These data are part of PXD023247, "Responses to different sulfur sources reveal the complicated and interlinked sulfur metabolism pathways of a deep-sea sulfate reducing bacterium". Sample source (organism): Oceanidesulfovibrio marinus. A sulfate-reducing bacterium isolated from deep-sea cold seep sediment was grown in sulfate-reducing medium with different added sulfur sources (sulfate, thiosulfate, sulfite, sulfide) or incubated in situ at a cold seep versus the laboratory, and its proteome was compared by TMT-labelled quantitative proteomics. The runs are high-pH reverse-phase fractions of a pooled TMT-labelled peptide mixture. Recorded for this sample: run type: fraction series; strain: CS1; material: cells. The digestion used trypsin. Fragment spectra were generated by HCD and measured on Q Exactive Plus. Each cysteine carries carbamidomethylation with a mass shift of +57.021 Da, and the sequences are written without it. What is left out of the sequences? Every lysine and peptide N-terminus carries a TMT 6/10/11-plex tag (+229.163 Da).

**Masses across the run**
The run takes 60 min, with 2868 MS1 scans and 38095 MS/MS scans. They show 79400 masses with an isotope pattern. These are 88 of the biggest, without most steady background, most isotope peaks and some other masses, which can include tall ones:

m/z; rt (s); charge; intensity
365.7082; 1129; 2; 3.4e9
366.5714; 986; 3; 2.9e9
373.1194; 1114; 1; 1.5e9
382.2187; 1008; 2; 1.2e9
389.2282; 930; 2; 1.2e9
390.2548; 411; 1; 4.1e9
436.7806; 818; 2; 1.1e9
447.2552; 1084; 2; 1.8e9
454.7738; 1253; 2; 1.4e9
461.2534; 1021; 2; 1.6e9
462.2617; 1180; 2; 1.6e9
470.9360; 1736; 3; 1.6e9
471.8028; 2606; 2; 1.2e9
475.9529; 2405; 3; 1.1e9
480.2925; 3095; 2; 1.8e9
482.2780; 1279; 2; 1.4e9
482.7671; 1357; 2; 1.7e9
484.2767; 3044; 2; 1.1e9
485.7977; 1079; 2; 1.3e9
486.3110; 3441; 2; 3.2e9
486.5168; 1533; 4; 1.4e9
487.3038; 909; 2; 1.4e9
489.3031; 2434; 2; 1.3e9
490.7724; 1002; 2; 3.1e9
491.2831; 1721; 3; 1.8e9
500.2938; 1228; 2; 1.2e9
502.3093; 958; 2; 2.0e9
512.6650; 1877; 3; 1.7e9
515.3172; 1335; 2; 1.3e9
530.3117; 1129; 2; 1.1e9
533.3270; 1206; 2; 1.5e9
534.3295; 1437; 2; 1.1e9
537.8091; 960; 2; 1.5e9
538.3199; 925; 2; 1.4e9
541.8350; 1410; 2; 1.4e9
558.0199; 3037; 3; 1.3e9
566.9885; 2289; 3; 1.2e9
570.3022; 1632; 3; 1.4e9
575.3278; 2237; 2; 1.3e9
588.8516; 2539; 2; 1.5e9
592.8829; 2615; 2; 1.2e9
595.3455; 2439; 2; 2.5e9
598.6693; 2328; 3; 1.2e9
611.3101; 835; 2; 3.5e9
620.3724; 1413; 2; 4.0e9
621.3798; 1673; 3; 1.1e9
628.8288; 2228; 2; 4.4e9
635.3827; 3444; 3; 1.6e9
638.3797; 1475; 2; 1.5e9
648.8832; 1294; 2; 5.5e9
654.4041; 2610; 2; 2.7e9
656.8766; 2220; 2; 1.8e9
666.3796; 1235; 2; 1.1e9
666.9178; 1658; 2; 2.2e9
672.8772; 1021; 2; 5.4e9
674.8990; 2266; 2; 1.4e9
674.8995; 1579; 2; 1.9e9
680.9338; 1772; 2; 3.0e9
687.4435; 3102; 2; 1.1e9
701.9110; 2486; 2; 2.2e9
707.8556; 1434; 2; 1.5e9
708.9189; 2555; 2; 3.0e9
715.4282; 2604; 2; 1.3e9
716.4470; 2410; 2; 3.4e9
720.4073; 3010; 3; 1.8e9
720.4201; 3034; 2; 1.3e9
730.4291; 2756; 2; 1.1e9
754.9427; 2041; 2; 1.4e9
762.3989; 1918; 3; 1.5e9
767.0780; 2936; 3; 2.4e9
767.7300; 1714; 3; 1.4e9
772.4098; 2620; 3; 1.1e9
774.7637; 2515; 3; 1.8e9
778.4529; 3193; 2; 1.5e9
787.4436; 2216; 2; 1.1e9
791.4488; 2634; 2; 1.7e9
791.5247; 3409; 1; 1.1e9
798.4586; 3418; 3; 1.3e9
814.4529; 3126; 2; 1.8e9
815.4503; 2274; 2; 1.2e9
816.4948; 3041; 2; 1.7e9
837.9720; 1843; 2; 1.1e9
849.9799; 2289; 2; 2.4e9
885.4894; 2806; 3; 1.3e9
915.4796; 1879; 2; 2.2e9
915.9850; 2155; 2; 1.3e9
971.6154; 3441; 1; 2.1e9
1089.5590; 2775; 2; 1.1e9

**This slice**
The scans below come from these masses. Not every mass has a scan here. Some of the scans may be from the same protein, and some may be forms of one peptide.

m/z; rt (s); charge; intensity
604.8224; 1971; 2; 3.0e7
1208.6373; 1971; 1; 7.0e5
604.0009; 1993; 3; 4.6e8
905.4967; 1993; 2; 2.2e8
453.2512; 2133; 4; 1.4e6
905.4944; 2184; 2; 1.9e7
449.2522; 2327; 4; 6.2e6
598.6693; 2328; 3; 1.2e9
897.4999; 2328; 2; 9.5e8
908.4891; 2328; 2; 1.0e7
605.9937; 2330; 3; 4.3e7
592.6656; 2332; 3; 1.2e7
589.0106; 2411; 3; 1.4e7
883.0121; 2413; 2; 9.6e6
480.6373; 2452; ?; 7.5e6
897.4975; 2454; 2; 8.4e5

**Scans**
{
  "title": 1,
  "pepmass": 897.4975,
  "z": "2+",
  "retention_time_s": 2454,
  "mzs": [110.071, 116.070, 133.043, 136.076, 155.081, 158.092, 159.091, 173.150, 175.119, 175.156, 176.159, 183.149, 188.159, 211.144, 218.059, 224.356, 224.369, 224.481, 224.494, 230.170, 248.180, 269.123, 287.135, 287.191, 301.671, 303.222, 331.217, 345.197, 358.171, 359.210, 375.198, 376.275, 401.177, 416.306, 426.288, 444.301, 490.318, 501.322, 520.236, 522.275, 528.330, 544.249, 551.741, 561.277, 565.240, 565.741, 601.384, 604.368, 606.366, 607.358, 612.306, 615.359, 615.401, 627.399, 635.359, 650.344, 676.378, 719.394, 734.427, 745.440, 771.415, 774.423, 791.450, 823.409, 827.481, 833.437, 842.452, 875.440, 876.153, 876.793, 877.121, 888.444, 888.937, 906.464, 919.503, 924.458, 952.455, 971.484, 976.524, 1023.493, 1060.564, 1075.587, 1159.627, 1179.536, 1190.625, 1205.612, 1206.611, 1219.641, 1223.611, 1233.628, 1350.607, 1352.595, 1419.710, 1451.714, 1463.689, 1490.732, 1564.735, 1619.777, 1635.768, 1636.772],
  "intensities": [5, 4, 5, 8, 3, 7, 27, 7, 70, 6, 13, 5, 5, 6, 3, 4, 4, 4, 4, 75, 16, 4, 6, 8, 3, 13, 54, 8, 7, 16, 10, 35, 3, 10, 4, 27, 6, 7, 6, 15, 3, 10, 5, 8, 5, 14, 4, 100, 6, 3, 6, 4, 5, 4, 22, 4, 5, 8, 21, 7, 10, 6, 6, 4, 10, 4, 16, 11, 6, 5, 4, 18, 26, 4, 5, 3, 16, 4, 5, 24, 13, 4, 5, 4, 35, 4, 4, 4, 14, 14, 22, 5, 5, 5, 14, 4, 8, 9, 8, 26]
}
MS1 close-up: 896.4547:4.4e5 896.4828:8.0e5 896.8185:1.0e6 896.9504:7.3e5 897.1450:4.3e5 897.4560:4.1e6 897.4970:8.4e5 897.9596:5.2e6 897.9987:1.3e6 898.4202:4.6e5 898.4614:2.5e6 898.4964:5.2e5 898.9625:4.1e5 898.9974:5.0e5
Ion assignments:
136.076,Y immonium
230.170,tag ion
331.217,a1
359.210,b1
376.275,y1
522.275,b2
604.368,y3
607.358,a3
635.359,b3
719.394,y4
734.427,b4
791.450,b5
919.503,b6
976.524,b7
1060.564,y8
1075.587,b8
1159.627,y9
1190.625,b9
Best candidate: EYLVGQGVDPMK - 0.99
Protein: OmpA-like domain-containing protein (DQK91_12675, A0A6P1ZG84)

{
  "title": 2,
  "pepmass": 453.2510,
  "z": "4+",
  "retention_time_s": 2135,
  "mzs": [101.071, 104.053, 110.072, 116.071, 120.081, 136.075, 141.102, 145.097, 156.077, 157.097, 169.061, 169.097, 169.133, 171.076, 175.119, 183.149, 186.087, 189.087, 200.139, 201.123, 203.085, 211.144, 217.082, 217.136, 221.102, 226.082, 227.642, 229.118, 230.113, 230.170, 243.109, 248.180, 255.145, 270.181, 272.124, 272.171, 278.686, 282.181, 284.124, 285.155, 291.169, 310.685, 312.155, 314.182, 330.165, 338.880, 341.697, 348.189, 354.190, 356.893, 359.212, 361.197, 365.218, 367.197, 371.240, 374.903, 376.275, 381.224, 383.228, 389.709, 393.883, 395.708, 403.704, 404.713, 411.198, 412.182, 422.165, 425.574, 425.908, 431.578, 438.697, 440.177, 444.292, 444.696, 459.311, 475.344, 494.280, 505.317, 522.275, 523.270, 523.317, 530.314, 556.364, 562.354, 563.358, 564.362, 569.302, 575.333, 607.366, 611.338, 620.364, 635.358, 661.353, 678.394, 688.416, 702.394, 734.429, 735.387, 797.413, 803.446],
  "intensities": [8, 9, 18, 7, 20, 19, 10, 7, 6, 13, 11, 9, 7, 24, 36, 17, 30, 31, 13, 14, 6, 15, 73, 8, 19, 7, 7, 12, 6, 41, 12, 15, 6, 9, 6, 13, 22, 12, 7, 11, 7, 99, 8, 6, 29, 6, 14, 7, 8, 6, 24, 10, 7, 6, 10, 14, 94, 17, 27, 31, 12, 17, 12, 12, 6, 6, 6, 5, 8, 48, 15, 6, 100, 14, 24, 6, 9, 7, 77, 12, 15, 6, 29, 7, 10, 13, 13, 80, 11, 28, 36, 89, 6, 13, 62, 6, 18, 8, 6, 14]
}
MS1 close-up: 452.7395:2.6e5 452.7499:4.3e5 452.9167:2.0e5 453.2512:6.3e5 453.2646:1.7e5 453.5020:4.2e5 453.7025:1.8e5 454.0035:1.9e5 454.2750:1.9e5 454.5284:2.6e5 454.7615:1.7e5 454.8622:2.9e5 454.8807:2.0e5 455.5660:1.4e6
Against scan 1, this peptide measures about 15.99 Da heavier. The peaks in common include that scan's b1, b2, b3, b4 and y1. Moved by the same mass: scan 1's y3 to 620.364, y4 to 735.387.
Ion assignments:
101.071,Q immonium
104.053,M immonium
136.075,Y immonium
230.170,tag ion
243.109,internal GQG
270.181,internal LVG
272.124,internal GVD
278.686,y3-CH4SO 2+
285.155,internal VGQ
310.685,y3 2+
312.155,internal VDP
359.212,b1
376.275,y1
459.311,y2-CH4SO
494.280,a2
522.275,b2
556.364,y3-CH4SO
607.366,a3
620.364,y3
635.358,b3
734.429,b4
735.387,y4
Best candidate: EYLVGQGVDPM[+15.9949]K - 0.99
Protein: OmpA-like domain-containing protein (DQK91_12675, A0A6P1ZG84)

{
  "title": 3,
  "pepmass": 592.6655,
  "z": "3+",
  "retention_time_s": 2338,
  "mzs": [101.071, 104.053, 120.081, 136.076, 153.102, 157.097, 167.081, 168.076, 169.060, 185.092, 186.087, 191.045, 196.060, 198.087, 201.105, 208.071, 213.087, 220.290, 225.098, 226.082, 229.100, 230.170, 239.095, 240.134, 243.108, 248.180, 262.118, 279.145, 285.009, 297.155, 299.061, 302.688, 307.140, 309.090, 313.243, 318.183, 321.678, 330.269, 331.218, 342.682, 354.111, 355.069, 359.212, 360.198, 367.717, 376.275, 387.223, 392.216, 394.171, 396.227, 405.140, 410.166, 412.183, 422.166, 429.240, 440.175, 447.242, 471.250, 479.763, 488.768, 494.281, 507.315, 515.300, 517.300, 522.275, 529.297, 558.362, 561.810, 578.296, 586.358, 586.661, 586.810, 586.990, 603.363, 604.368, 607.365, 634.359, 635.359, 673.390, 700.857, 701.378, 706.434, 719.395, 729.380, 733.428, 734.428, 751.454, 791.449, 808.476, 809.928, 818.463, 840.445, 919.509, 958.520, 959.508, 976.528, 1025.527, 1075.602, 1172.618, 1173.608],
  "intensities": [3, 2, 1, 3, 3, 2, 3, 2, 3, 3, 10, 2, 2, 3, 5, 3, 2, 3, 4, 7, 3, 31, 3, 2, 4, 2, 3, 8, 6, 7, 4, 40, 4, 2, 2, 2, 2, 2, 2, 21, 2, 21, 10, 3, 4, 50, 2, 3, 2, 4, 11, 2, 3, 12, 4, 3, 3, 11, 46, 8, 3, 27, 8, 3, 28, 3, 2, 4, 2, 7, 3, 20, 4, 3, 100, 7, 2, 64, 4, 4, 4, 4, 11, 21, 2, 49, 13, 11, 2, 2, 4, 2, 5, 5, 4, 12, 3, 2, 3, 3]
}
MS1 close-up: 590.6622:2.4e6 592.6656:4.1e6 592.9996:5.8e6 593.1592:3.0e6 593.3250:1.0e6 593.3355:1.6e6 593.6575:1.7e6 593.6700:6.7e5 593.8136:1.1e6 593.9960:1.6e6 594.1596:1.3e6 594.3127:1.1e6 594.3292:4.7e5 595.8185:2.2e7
Ion assignments: none made
Best candidate: no peptide assigned

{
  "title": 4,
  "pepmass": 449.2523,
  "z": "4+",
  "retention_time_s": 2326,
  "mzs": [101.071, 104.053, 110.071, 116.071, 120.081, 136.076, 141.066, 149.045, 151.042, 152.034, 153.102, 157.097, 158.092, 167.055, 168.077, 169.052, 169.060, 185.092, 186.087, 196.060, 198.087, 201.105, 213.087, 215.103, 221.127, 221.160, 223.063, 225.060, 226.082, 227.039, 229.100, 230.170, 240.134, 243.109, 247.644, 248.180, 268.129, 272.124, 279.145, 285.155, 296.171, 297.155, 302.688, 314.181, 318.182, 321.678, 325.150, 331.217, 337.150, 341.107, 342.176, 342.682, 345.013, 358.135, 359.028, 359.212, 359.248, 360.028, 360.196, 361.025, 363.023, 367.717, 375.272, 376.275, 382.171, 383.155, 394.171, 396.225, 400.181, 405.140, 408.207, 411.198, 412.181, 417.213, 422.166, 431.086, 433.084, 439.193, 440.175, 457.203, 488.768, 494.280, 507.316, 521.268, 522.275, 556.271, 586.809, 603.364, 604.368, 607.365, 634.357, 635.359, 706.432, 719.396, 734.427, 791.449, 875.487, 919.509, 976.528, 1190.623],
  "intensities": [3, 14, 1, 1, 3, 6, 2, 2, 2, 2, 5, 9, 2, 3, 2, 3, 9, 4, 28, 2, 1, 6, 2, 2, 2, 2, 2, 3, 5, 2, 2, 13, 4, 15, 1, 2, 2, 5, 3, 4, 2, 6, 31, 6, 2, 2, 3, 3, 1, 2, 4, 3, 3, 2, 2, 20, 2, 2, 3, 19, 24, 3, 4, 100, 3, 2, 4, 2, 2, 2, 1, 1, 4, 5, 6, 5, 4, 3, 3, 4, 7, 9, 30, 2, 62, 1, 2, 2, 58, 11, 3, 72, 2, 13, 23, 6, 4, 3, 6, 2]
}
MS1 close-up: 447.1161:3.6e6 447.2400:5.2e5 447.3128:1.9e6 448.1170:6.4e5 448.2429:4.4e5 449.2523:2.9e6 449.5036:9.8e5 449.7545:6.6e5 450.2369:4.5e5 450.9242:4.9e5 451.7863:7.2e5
Same neutral mass as scan 1, at another charge, but 2 min earlier. Recurring here: that scan's b4, b5, b6, b7, b9, y1, y3 and y4.
Ion assignments:
101.071,Q immonium
104.053,M immonium
136.076,Y immonium
157.097,internal VG
158.092,internal GQ-CO
185.092,internal DP-CO
186.087,internal GQ
201.105,internal PM-CO
213.087,internal DP
215.103,internal VD
229.100,internal PM
230.170,tag ion
243.109,internal GQG
272.124,internal GVD
285.155,internal VGQ
302.688,y3 2+
331.217,a1
342.176,internal VGQG
359.212,b1
359.248,y1-NH3
376.275,y1
400.181,internal QGVD
494.280,a2
507.316,y2
522.275,b2
604.368,y3
607.365,a3
635.359,b3
706.432,a4
719.396,y4
734.427,b4
791.449,b5
875.487,y6
919.509,b6
976.528,b7
1190.623,b9
Best candidate: EYLVGQGVDPMK - 0.99
Protein: OmpA-like domain-containing protein (DQK91_12675, A0A6P1ZG84)

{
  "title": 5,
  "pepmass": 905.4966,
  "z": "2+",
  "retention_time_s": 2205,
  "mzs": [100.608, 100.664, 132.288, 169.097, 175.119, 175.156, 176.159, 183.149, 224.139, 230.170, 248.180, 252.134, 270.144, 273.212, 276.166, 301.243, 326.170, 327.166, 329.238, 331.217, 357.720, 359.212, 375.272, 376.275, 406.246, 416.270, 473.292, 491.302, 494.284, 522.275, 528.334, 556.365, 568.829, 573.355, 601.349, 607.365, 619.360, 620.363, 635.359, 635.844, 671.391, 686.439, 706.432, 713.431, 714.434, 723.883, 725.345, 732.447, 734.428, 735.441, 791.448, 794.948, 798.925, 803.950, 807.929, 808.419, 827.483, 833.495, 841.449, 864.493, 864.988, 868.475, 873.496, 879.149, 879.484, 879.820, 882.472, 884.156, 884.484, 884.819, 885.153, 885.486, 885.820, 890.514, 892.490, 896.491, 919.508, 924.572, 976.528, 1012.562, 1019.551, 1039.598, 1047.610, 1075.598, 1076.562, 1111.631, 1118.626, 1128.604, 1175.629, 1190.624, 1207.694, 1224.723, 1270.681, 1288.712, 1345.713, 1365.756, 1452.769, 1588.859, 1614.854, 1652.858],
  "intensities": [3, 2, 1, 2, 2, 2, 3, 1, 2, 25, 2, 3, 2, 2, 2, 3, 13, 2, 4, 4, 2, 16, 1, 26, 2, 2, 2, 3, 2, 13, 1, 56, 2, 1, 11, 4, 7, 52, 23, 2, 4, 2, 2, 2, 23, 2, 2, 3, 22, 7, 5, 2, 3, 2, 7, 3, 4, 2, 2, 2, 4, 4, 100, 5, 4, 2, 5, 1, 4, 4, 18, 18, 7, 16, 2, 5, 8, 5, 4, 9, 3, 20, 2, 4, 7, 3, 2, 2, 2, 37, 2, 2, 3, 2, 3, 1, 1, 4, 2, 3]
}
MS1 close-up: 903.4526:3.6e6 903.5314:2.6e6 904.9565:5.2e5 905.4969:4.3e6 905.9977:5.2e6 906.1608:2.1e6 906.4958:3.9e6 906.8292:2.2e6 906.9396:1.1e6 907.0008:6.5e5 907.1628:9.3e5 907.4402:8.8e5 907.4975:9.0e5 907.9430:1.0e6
Same neutral mass as scan 2, at another charge. Shared peaks include scan 2's b1, b2, b3, b4, y1 and y3.
Ion assignments:
230.170,tag ion
331.217,a1
359.212,b1
376.275,y1
494.284,a2
522.275,b2
556.365,y3-CH4SO
607.365,a3
620.363,y3
635.359,b3
671.391,y4-CH4SO
706.432,a4
734.428,b4
791.448,b5
827.483,y6-CH4SO
873.496,precursor-CH4SO 2+
896.491,precursor-H2O 2+
919.508,b6
976.528,b7
1012.562,y8-CH4SO
1075.598,b8
1076.562,y8
1111.631,y9-CH4SO
1175.629,y9
1190.624,b9
1288.712,y10
Best candidate: EYLVGQGVDPM[+15.9949]K - 0.99
Protein: OmpA-like domain-containing protein (DQK91_12675, A0A6P1ZG84)

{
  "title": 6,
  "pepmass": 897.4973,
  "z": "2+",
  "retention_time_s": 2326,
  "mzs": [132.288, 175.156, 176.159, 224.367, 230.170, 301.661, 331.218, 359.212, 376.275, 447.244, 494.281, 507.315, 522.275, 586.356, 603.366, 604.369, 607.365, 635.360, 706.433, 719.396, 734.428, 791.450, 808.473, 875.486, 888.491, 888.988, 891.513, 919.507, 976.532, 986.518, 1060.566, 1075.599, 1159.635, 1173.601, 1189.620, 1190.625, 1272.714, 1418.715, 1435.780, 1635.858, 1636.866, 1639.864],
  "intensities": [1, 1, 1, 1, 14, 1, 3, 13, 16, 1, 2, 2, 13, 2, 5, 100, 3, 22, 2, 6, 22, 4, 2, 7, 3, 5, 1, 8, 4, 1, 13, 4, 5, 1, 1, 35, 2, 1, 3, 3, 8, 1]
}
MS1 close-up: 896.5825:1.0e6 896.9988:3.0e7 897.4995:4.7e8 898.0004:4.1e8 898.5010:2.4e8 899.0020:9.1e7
Same neutral mass as scan 4, in a different charge state and at about the same time. Shared peaks include that scan's b6, b7, b9, y1, y2, y3, y4 and y6.
Ion assignments:
230.170,tag ion
331.218,a1
359.212,b1
376.275,y1
494.281,a2
507.315,y2
522.275,b2
586.356,y3-H2O
604.369,y3
607.365,a3
635.360,b3
706.433,a4
719.396,y4
734.428,b4
791.450,b5
875.486,y6
888.491,precursor-H2O 2+
888.988,precursor-NH3 2+
891.513,a6
919.507,b6
976.532,b7
986.518,y7-NH3
1060.566,y8
1075.599,b8
1159.635,y9
1173.601,b9-NH3
1190.625,b9
1272.714,y10
1418.715,b11
1435.780,y11
Best candidate: EYLVGQGVDPMK - 0.99
Protein: OmpA-like domain-containing protein (DQK91_12675, A0A6P1ZG84)

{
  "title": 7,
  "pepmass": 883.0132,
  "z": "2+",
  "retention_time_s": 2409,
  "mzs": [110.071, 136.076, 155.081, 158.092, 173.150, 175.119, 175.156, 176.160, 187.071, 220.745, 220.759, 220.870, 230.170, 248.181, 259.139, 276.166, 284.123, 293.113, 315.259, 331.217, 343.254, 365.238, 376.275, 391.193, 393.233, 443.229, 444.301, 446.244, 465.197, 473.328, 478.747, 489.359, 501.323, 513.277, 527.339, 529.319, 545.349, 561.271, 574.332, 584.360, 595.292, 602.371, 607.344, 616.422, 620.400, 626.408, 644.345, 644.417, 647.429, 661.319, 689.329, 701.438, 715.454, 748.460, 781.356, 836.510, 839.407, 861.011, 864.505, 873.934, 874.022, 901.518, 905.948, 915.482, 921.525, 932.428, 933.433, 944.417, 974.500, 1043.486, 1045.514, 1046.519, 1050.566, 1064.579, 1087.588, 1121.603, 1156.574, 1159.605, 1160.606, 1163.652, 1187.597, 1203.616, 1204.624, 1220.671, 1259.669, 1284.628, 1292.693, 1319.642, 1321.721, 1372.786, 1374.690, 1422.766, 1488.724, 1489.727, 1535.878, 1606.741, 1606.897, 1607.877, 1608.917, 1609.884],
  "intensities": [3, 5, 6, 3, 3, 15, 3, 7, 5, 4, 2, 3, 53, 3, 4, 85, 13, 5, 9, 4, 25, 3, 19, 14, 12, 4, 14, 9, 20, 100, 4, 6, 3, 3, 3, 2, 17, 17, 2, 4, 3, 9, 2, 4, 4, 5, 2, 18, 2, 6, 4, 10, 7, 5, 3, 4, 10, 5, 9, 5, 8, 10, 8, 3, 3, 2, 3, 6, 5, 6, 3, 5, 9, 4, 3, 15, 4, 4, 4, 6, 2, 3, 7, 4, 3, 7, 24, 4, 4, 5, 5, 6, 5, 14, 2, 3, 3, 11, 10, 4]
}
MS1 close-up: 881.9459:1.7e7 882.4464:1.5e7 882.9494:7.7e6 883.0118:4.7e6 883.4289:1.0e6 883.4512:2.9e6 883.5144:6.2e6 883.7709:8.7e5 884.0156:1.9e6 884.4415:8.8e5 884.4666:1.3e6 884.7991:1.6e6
Ion assignments:
136.076,Y immonium
230.170,tag ion
315.259,a1
343.254,b1
376.275,y1
444.301,b2
473.328,y2
527.339,b3-H2O
545.349,b3
584.360,y3-H2O
602.371,y3
616.422,a4
626.408,b4-H2O
644.417,b4
701.438,b5
715.454,y4
836.510,a6
864.505,b6
901.518,y6
921.525,b7
1050.566,b8
1064.579,y7
1121.603,y8
1163.652,b9
1220.671,y9
1292.693,b10
1321.721,y10
1422.766,y11
Best candidate: LTTVGYGELQ[+0.9840]PK - 0.99
Protein: OmpA-like domain-containing protein (DQK91_12675, A0A6P1ZG84)

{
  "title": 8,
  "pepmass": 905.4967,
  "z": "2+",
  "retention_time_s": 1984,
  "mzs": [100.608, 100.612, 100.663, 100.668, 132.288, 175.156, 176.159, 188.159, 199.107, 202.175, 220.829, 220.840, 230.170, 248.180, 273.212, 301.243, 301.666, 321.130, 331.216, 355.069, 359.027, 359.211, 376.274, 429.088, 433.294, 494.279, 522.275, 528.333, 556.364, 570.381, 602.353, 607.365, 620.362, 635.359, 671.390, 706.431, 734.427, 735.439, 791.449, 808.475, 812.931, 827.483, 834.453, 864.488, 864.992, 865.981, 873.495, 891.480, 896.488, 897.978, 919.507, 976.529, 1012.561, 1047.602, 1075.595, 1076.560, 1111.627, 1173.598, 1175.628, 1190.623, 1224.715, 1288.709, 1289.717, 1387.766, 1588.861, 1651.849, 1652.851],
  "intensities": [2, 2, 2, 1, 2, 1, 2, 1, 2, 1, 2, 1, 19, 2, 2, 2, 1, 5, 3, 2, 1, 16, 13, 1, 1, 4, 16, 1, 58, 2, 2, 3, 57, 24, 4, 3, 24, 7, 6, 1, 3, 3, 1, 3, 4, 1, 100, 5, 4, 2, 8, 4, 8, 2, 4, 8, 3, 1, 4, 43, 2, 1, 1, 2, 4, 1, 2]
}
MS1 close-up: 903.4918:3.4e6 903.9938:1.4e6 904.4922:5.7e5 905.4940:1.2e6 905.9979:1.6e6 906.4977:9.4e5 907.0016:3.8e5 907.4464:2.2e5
Same precursor as scan 5, but 4 min earlier. Recurring here: scan 5's b7, b8, b9, y1, y3, y8, y9 and y10.
Ion assignments:
230.170,tag ion
331.216,a1
359.211,b1
376.274,y1
494.279,a2
522.275,b2
556.364,y3-CH4SO
602.353,y3-H2O
607.365,a3
620.362,y3
635.359,b3
671.390,y4-CH4SO
706.431,a4
734.427,b4
791.449,b5
827.483,y6-CH4SO
834.453,y5
873.495,precursor-CH4SO 2+
891.480,y6
896.488,precursor-H2O 2+
919.507,b6
976.529,b7
1012.561,y8-CH4SO
1047.602,a8
1075.595,b8
1076.560,y8
1111.627,y9-CH4SO
1173.598,b9-NH3
1175.628,y9
1190.623,b9
1224.715,y10-CH4SO
1288.709,y10
1289.717,y10 13C
Best candidate: EYLVGQGVDPM[+15.9949]K - 0.99
Protein: OmpA-like domain-containing protein (DQK91_12675, A0A6P1ZG84)

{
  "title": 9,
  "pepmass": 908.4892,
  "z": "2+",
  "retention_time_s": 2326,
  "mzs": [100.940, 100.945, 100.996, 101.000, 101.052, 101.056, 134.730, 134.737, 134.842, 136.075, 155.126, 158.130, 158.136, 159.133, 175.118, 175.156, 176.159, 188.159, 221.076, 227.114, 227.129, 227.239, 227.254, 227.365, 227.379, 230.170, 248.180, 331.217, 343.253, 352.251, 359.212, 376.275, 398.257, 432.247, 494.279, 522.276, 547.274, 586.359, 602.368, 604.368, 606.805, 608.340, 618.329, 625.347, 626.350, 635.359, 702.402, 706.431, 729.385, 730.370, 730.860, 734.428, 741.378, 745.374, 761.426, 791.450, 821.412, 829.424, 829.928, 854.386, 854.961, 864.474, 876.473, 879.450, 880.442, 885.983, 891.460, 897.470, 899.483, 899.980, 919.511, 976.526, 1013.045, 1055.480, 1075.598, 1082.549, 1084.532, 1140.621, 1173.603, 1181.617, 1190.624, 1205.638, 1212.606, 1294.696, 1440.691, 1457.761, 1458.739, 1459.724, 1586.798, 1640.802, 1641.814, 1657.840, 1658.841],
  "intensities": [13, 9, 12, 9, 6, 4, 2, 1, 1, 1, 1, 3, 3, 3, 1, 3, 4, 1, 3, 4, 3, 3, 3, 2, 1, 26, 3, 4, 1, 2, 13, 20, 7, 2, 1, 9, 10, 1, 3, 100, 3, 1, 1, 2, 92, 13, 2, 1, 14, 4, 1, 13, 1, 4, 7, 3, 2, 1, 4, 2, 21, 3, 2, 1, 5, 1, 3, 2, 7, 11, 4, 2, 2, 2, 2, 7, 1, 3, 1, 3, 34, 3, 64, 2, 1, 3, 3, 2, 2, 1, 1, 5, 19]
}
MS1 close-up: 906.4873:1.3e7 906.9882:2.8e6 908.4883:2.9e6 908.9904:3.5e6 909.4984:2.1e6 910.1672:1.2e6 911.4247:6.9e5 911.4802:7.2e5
Relative to scan 1, this peptide measures about 21.98 Da heavier. The peaks in common include that scan's b3, b4, b5, b6, b7, b8, y1 and y3. Moved by the same mass: scan 1's b9 to 1212.606, y4 to 741.378, y8 to 1082.549, y9 to 1181.617.
Ion assignments:
136.075,Y immonium
230.170,tag ion
331.217,a1
359.212,b1
376.275,y1
494.279,a2
522.276,b2
586.359,y3-H2O
604.368,y3
635.359,b3
706.431,a4
729.385,y11 2+
734.428,b4
741.378,y4
791.450,b5
879.450,y6-H2O
880.442,y6-NH3
897.470,y6
899.483,precursor-H2O 2+
899.980,precursor-NH3 2+
919.511,b6
976.526,b7
1075.598,b8
1082.549,y8
1181.617,y9
1212.606,b9
1294.696,y10
1440.691,b11
1457.761,y11
Best candidate: EYLVGQGVDPMK plus a sodium ion in place of a proton (+21.982 Da), site not determined - 0.90
Protein: OmpA-like domain-containing protein (DQK91_12675, A0A6P1ZG84)

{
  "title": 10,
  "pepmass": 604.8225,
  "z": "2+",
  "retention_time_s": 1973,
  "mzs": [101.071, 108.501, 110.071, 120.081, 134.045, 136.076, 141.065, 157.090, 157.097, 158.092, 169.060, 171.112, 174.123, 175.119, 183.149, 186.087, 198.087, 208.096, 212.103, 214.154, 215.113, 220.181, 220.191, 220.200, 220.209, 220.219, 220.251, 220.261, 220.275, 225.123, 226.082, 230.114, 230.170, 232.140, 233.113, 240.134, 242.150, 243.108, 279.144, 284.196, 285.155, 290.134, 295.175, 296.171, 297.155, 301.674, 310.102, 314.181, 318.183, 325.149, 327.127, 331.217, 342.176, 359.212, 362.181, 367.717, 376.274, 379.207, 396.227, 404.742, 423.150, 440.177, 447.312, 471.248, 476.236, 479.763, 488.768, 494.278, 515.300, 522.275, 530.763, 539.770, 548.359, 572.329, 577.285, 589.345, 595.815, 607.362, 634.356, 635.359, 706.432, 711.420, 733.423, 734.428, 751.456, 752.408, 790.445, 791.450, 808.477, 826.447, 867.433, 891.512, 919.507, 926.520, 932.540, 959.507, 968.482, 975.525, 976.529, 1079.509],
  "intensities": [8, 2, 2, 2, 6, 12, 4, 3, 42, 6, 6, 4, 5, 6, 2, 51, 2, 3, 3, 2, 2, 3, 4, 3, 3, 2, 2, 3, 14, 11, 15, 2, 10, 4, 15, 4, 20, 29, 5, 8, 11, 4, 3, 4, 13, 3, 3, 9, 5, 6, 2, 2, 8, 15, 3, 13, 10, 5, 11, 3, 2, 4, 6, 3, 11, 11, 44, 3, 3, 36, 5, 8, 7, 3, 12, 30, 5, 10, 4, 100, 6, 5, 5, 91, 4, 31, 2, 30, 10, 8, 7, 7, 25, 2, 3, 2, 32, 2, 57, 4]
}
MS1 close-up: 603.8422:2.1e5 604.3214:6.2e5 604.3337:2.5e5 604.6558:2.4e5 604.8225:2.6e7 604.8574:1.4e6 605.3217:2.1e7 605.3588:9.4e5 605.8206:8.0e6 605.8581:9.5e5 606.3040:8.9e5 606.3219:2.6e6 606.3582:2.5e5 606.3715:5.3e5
Relative to scan 6, the neutral mass is about 585.35 Da lighter. Recurring here: that scan's b1, b2, b3, b4, b5, b6 and b7. Shifted by that mass: that scan's y4 to 134.045 (y1 here), y6 to 290.134 (y3 here).
Ion assignments:
101.071,Q immonium
134.045,y1
136.076,Y immonium
230.170,tag ion
233.113,y2
243.108,internal GQG
285.155,internal VGQ
290.134,y3
331.217,a1
342.176,internal VGQG
359.212,b1
494.278,a2
522.275,b2
595.815,precursor-H2O 2+
607.362,a3
635.359,b3
706.432,a4
734.428,b4
791.450,b5
891.512,a6
919.507,b6
959.507,b7-NH3
976.529,b7
Best candidate: EYLVGQGVD - 0.99
Protein: OmpA-like domain-containing protein (DQK91_12675, A0A6P1ZG84)

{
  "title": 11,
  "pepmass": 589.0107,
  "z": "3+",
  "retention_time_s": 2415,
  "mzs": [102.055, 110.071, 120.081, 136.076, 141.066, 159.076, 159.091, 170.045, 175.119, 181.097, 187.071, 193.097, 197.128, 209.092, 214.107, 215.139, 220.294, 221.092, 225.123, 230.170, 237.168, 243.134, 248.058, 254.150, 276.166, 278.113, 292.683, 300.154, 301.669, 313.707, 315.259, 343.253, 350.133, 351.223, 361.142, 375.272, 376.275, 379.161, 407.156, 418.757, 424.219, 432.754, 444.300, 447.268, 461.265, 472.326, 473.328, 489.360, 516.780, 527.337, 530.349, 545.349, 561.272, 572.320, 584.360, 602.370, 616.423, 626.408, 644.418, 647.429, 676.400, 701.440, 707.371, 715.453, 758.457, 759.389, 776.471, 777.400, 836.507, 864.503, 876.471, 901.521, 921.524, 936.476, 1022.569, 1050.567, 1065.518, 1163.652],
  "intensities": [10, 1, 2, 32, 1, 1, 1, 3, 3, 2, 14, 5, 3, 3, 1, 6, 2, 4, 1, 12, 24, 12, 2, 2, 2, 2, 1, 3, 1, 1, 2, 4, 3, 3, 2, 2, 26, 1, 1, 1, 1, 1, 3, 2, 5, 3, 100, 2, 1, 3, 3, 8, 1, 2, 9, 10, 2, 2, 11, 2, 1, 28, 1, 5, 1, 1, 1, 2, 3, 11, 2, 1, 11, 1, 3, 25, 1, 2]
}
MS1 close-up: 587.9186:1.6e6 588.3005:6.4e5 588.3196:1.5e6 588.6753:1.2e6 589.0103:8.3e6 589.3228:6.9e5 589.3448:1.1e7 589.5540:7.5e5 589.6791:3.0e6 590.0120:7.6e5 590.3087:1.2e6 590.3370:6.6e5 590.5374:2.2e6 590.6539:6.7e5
The same neutral mass as scan 7, in a different charge state and at about the same time. Recurring here: that scan's b7, b8, b9, y1, y2, y3, y4 and y6.
Ion assignments:
102.055,E immonium
136.076,Y immonium
159.076,internal GE-CO
187.071,internal GE
193.097,internal GY-CO
215.139,internal EL-CO
221.092,internal GY
225.123,internal EL-H2O
230.170,tag ion
237.168,y2 2+
243.134,internal EL
278.113,internal GYG
300.154,internal GEL
315.259,a1
343.253,b1
350.133,internal YGE
376.275,y1
407.156,internal GYGE
444.300,b2
473.328,y2
527.337,b3-H2O
545.349,b3
584.360,y3-H2O
602.370,y3
616.423,a4
626.408,b4-H2O
644.418,b4
701.440,b5
715.453,y4
836.507,a6
864.503,b6
901.521,y6
921.524,b7
1022.569,a8
1050.567,b8
1163.652,b9
Best candidate: LTTVGYGELQ[+0.9840]PK - 0.99
Protein: OmpA-like domain-containing protein (DQK91_12675, A0A6P1ZG84)

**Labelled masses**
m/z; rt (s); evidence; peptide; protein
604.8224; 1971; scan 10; EYLVGQGVD; OmpA-like domain-containing protein (A0A6P1ZG84)
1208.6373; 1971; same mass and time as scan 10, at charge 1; EYLVGQGVD; OmpA-like domain-containing protein (A0A6P1ZG84)
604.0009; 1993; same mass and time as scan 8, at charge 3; EYLVGQGVDPM[+15.9949]K; OmpA-like domain-containing protein (A0A6P1ZG84)
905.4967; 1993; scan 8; EYLVGQGVDPM[+15.9949]K; OmpA-like domain-containing protein (A0A6P1ZG84)
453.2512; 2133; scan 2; EYLVGQGVDPM[+15.9949]K; OmpA-like domain-containing protein (A0A6P1ZG84)
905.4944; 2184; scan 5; EYLVGQGVDPM[+15.9949]K; OmpA-like domain-containing protein (A0A6P1ZG84)
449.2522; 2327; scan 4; EYLVGQGVDPMK; OmpA-like domain-containing protein (A0A6P1ZG84)
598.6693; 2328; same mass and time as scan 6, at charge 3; EYLVGQGVDPMK; OmpA-like domain-containing protein (A0A6P1ZG84)
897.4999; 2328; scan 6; EYLVGQGVDPMK; OmpA-like domain-containing protein (A0A6P1ZG84)
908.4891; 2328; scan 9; EYLVGQGVDPMK with a sodium ion in place of a proton (+21.982 Da) (unlocalised); OmpA-like domain-containing protein (A0A6P1ZG84)
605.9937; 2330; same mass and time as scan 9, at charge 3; EYLVGQGVDPMK plus a sodium ion in place of a proton (+21.982 Da), site not determined; OmpA-like domain-containing protein (A0A6P1ZG84)
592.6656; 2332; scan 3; unassigned; -
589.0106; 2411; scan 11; LTTVGYGELQ[+0.9840]PK; OmpA-like domain-containing protein (A0A6P1ZG84)
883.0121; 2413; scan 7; LTTVGYGELQ[+0.9840]PK; OmpA-like domain-containing protein (A0A6P1ZG84)
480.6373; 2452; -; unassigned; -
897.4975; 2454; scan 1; EYLVGQGVDPMK; OmpA-like domain-containing protein (A0A6P1ZG84)

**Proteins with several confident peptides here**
- Scans 1, 2, 4, 5, 6, 7, 8, 9, 10 and 11: 3 peptides of OmpA-like domain-containing protein (DQK91_12675, A0A6P1ZG84). These scans cover residues 296-319 of its 340 residues.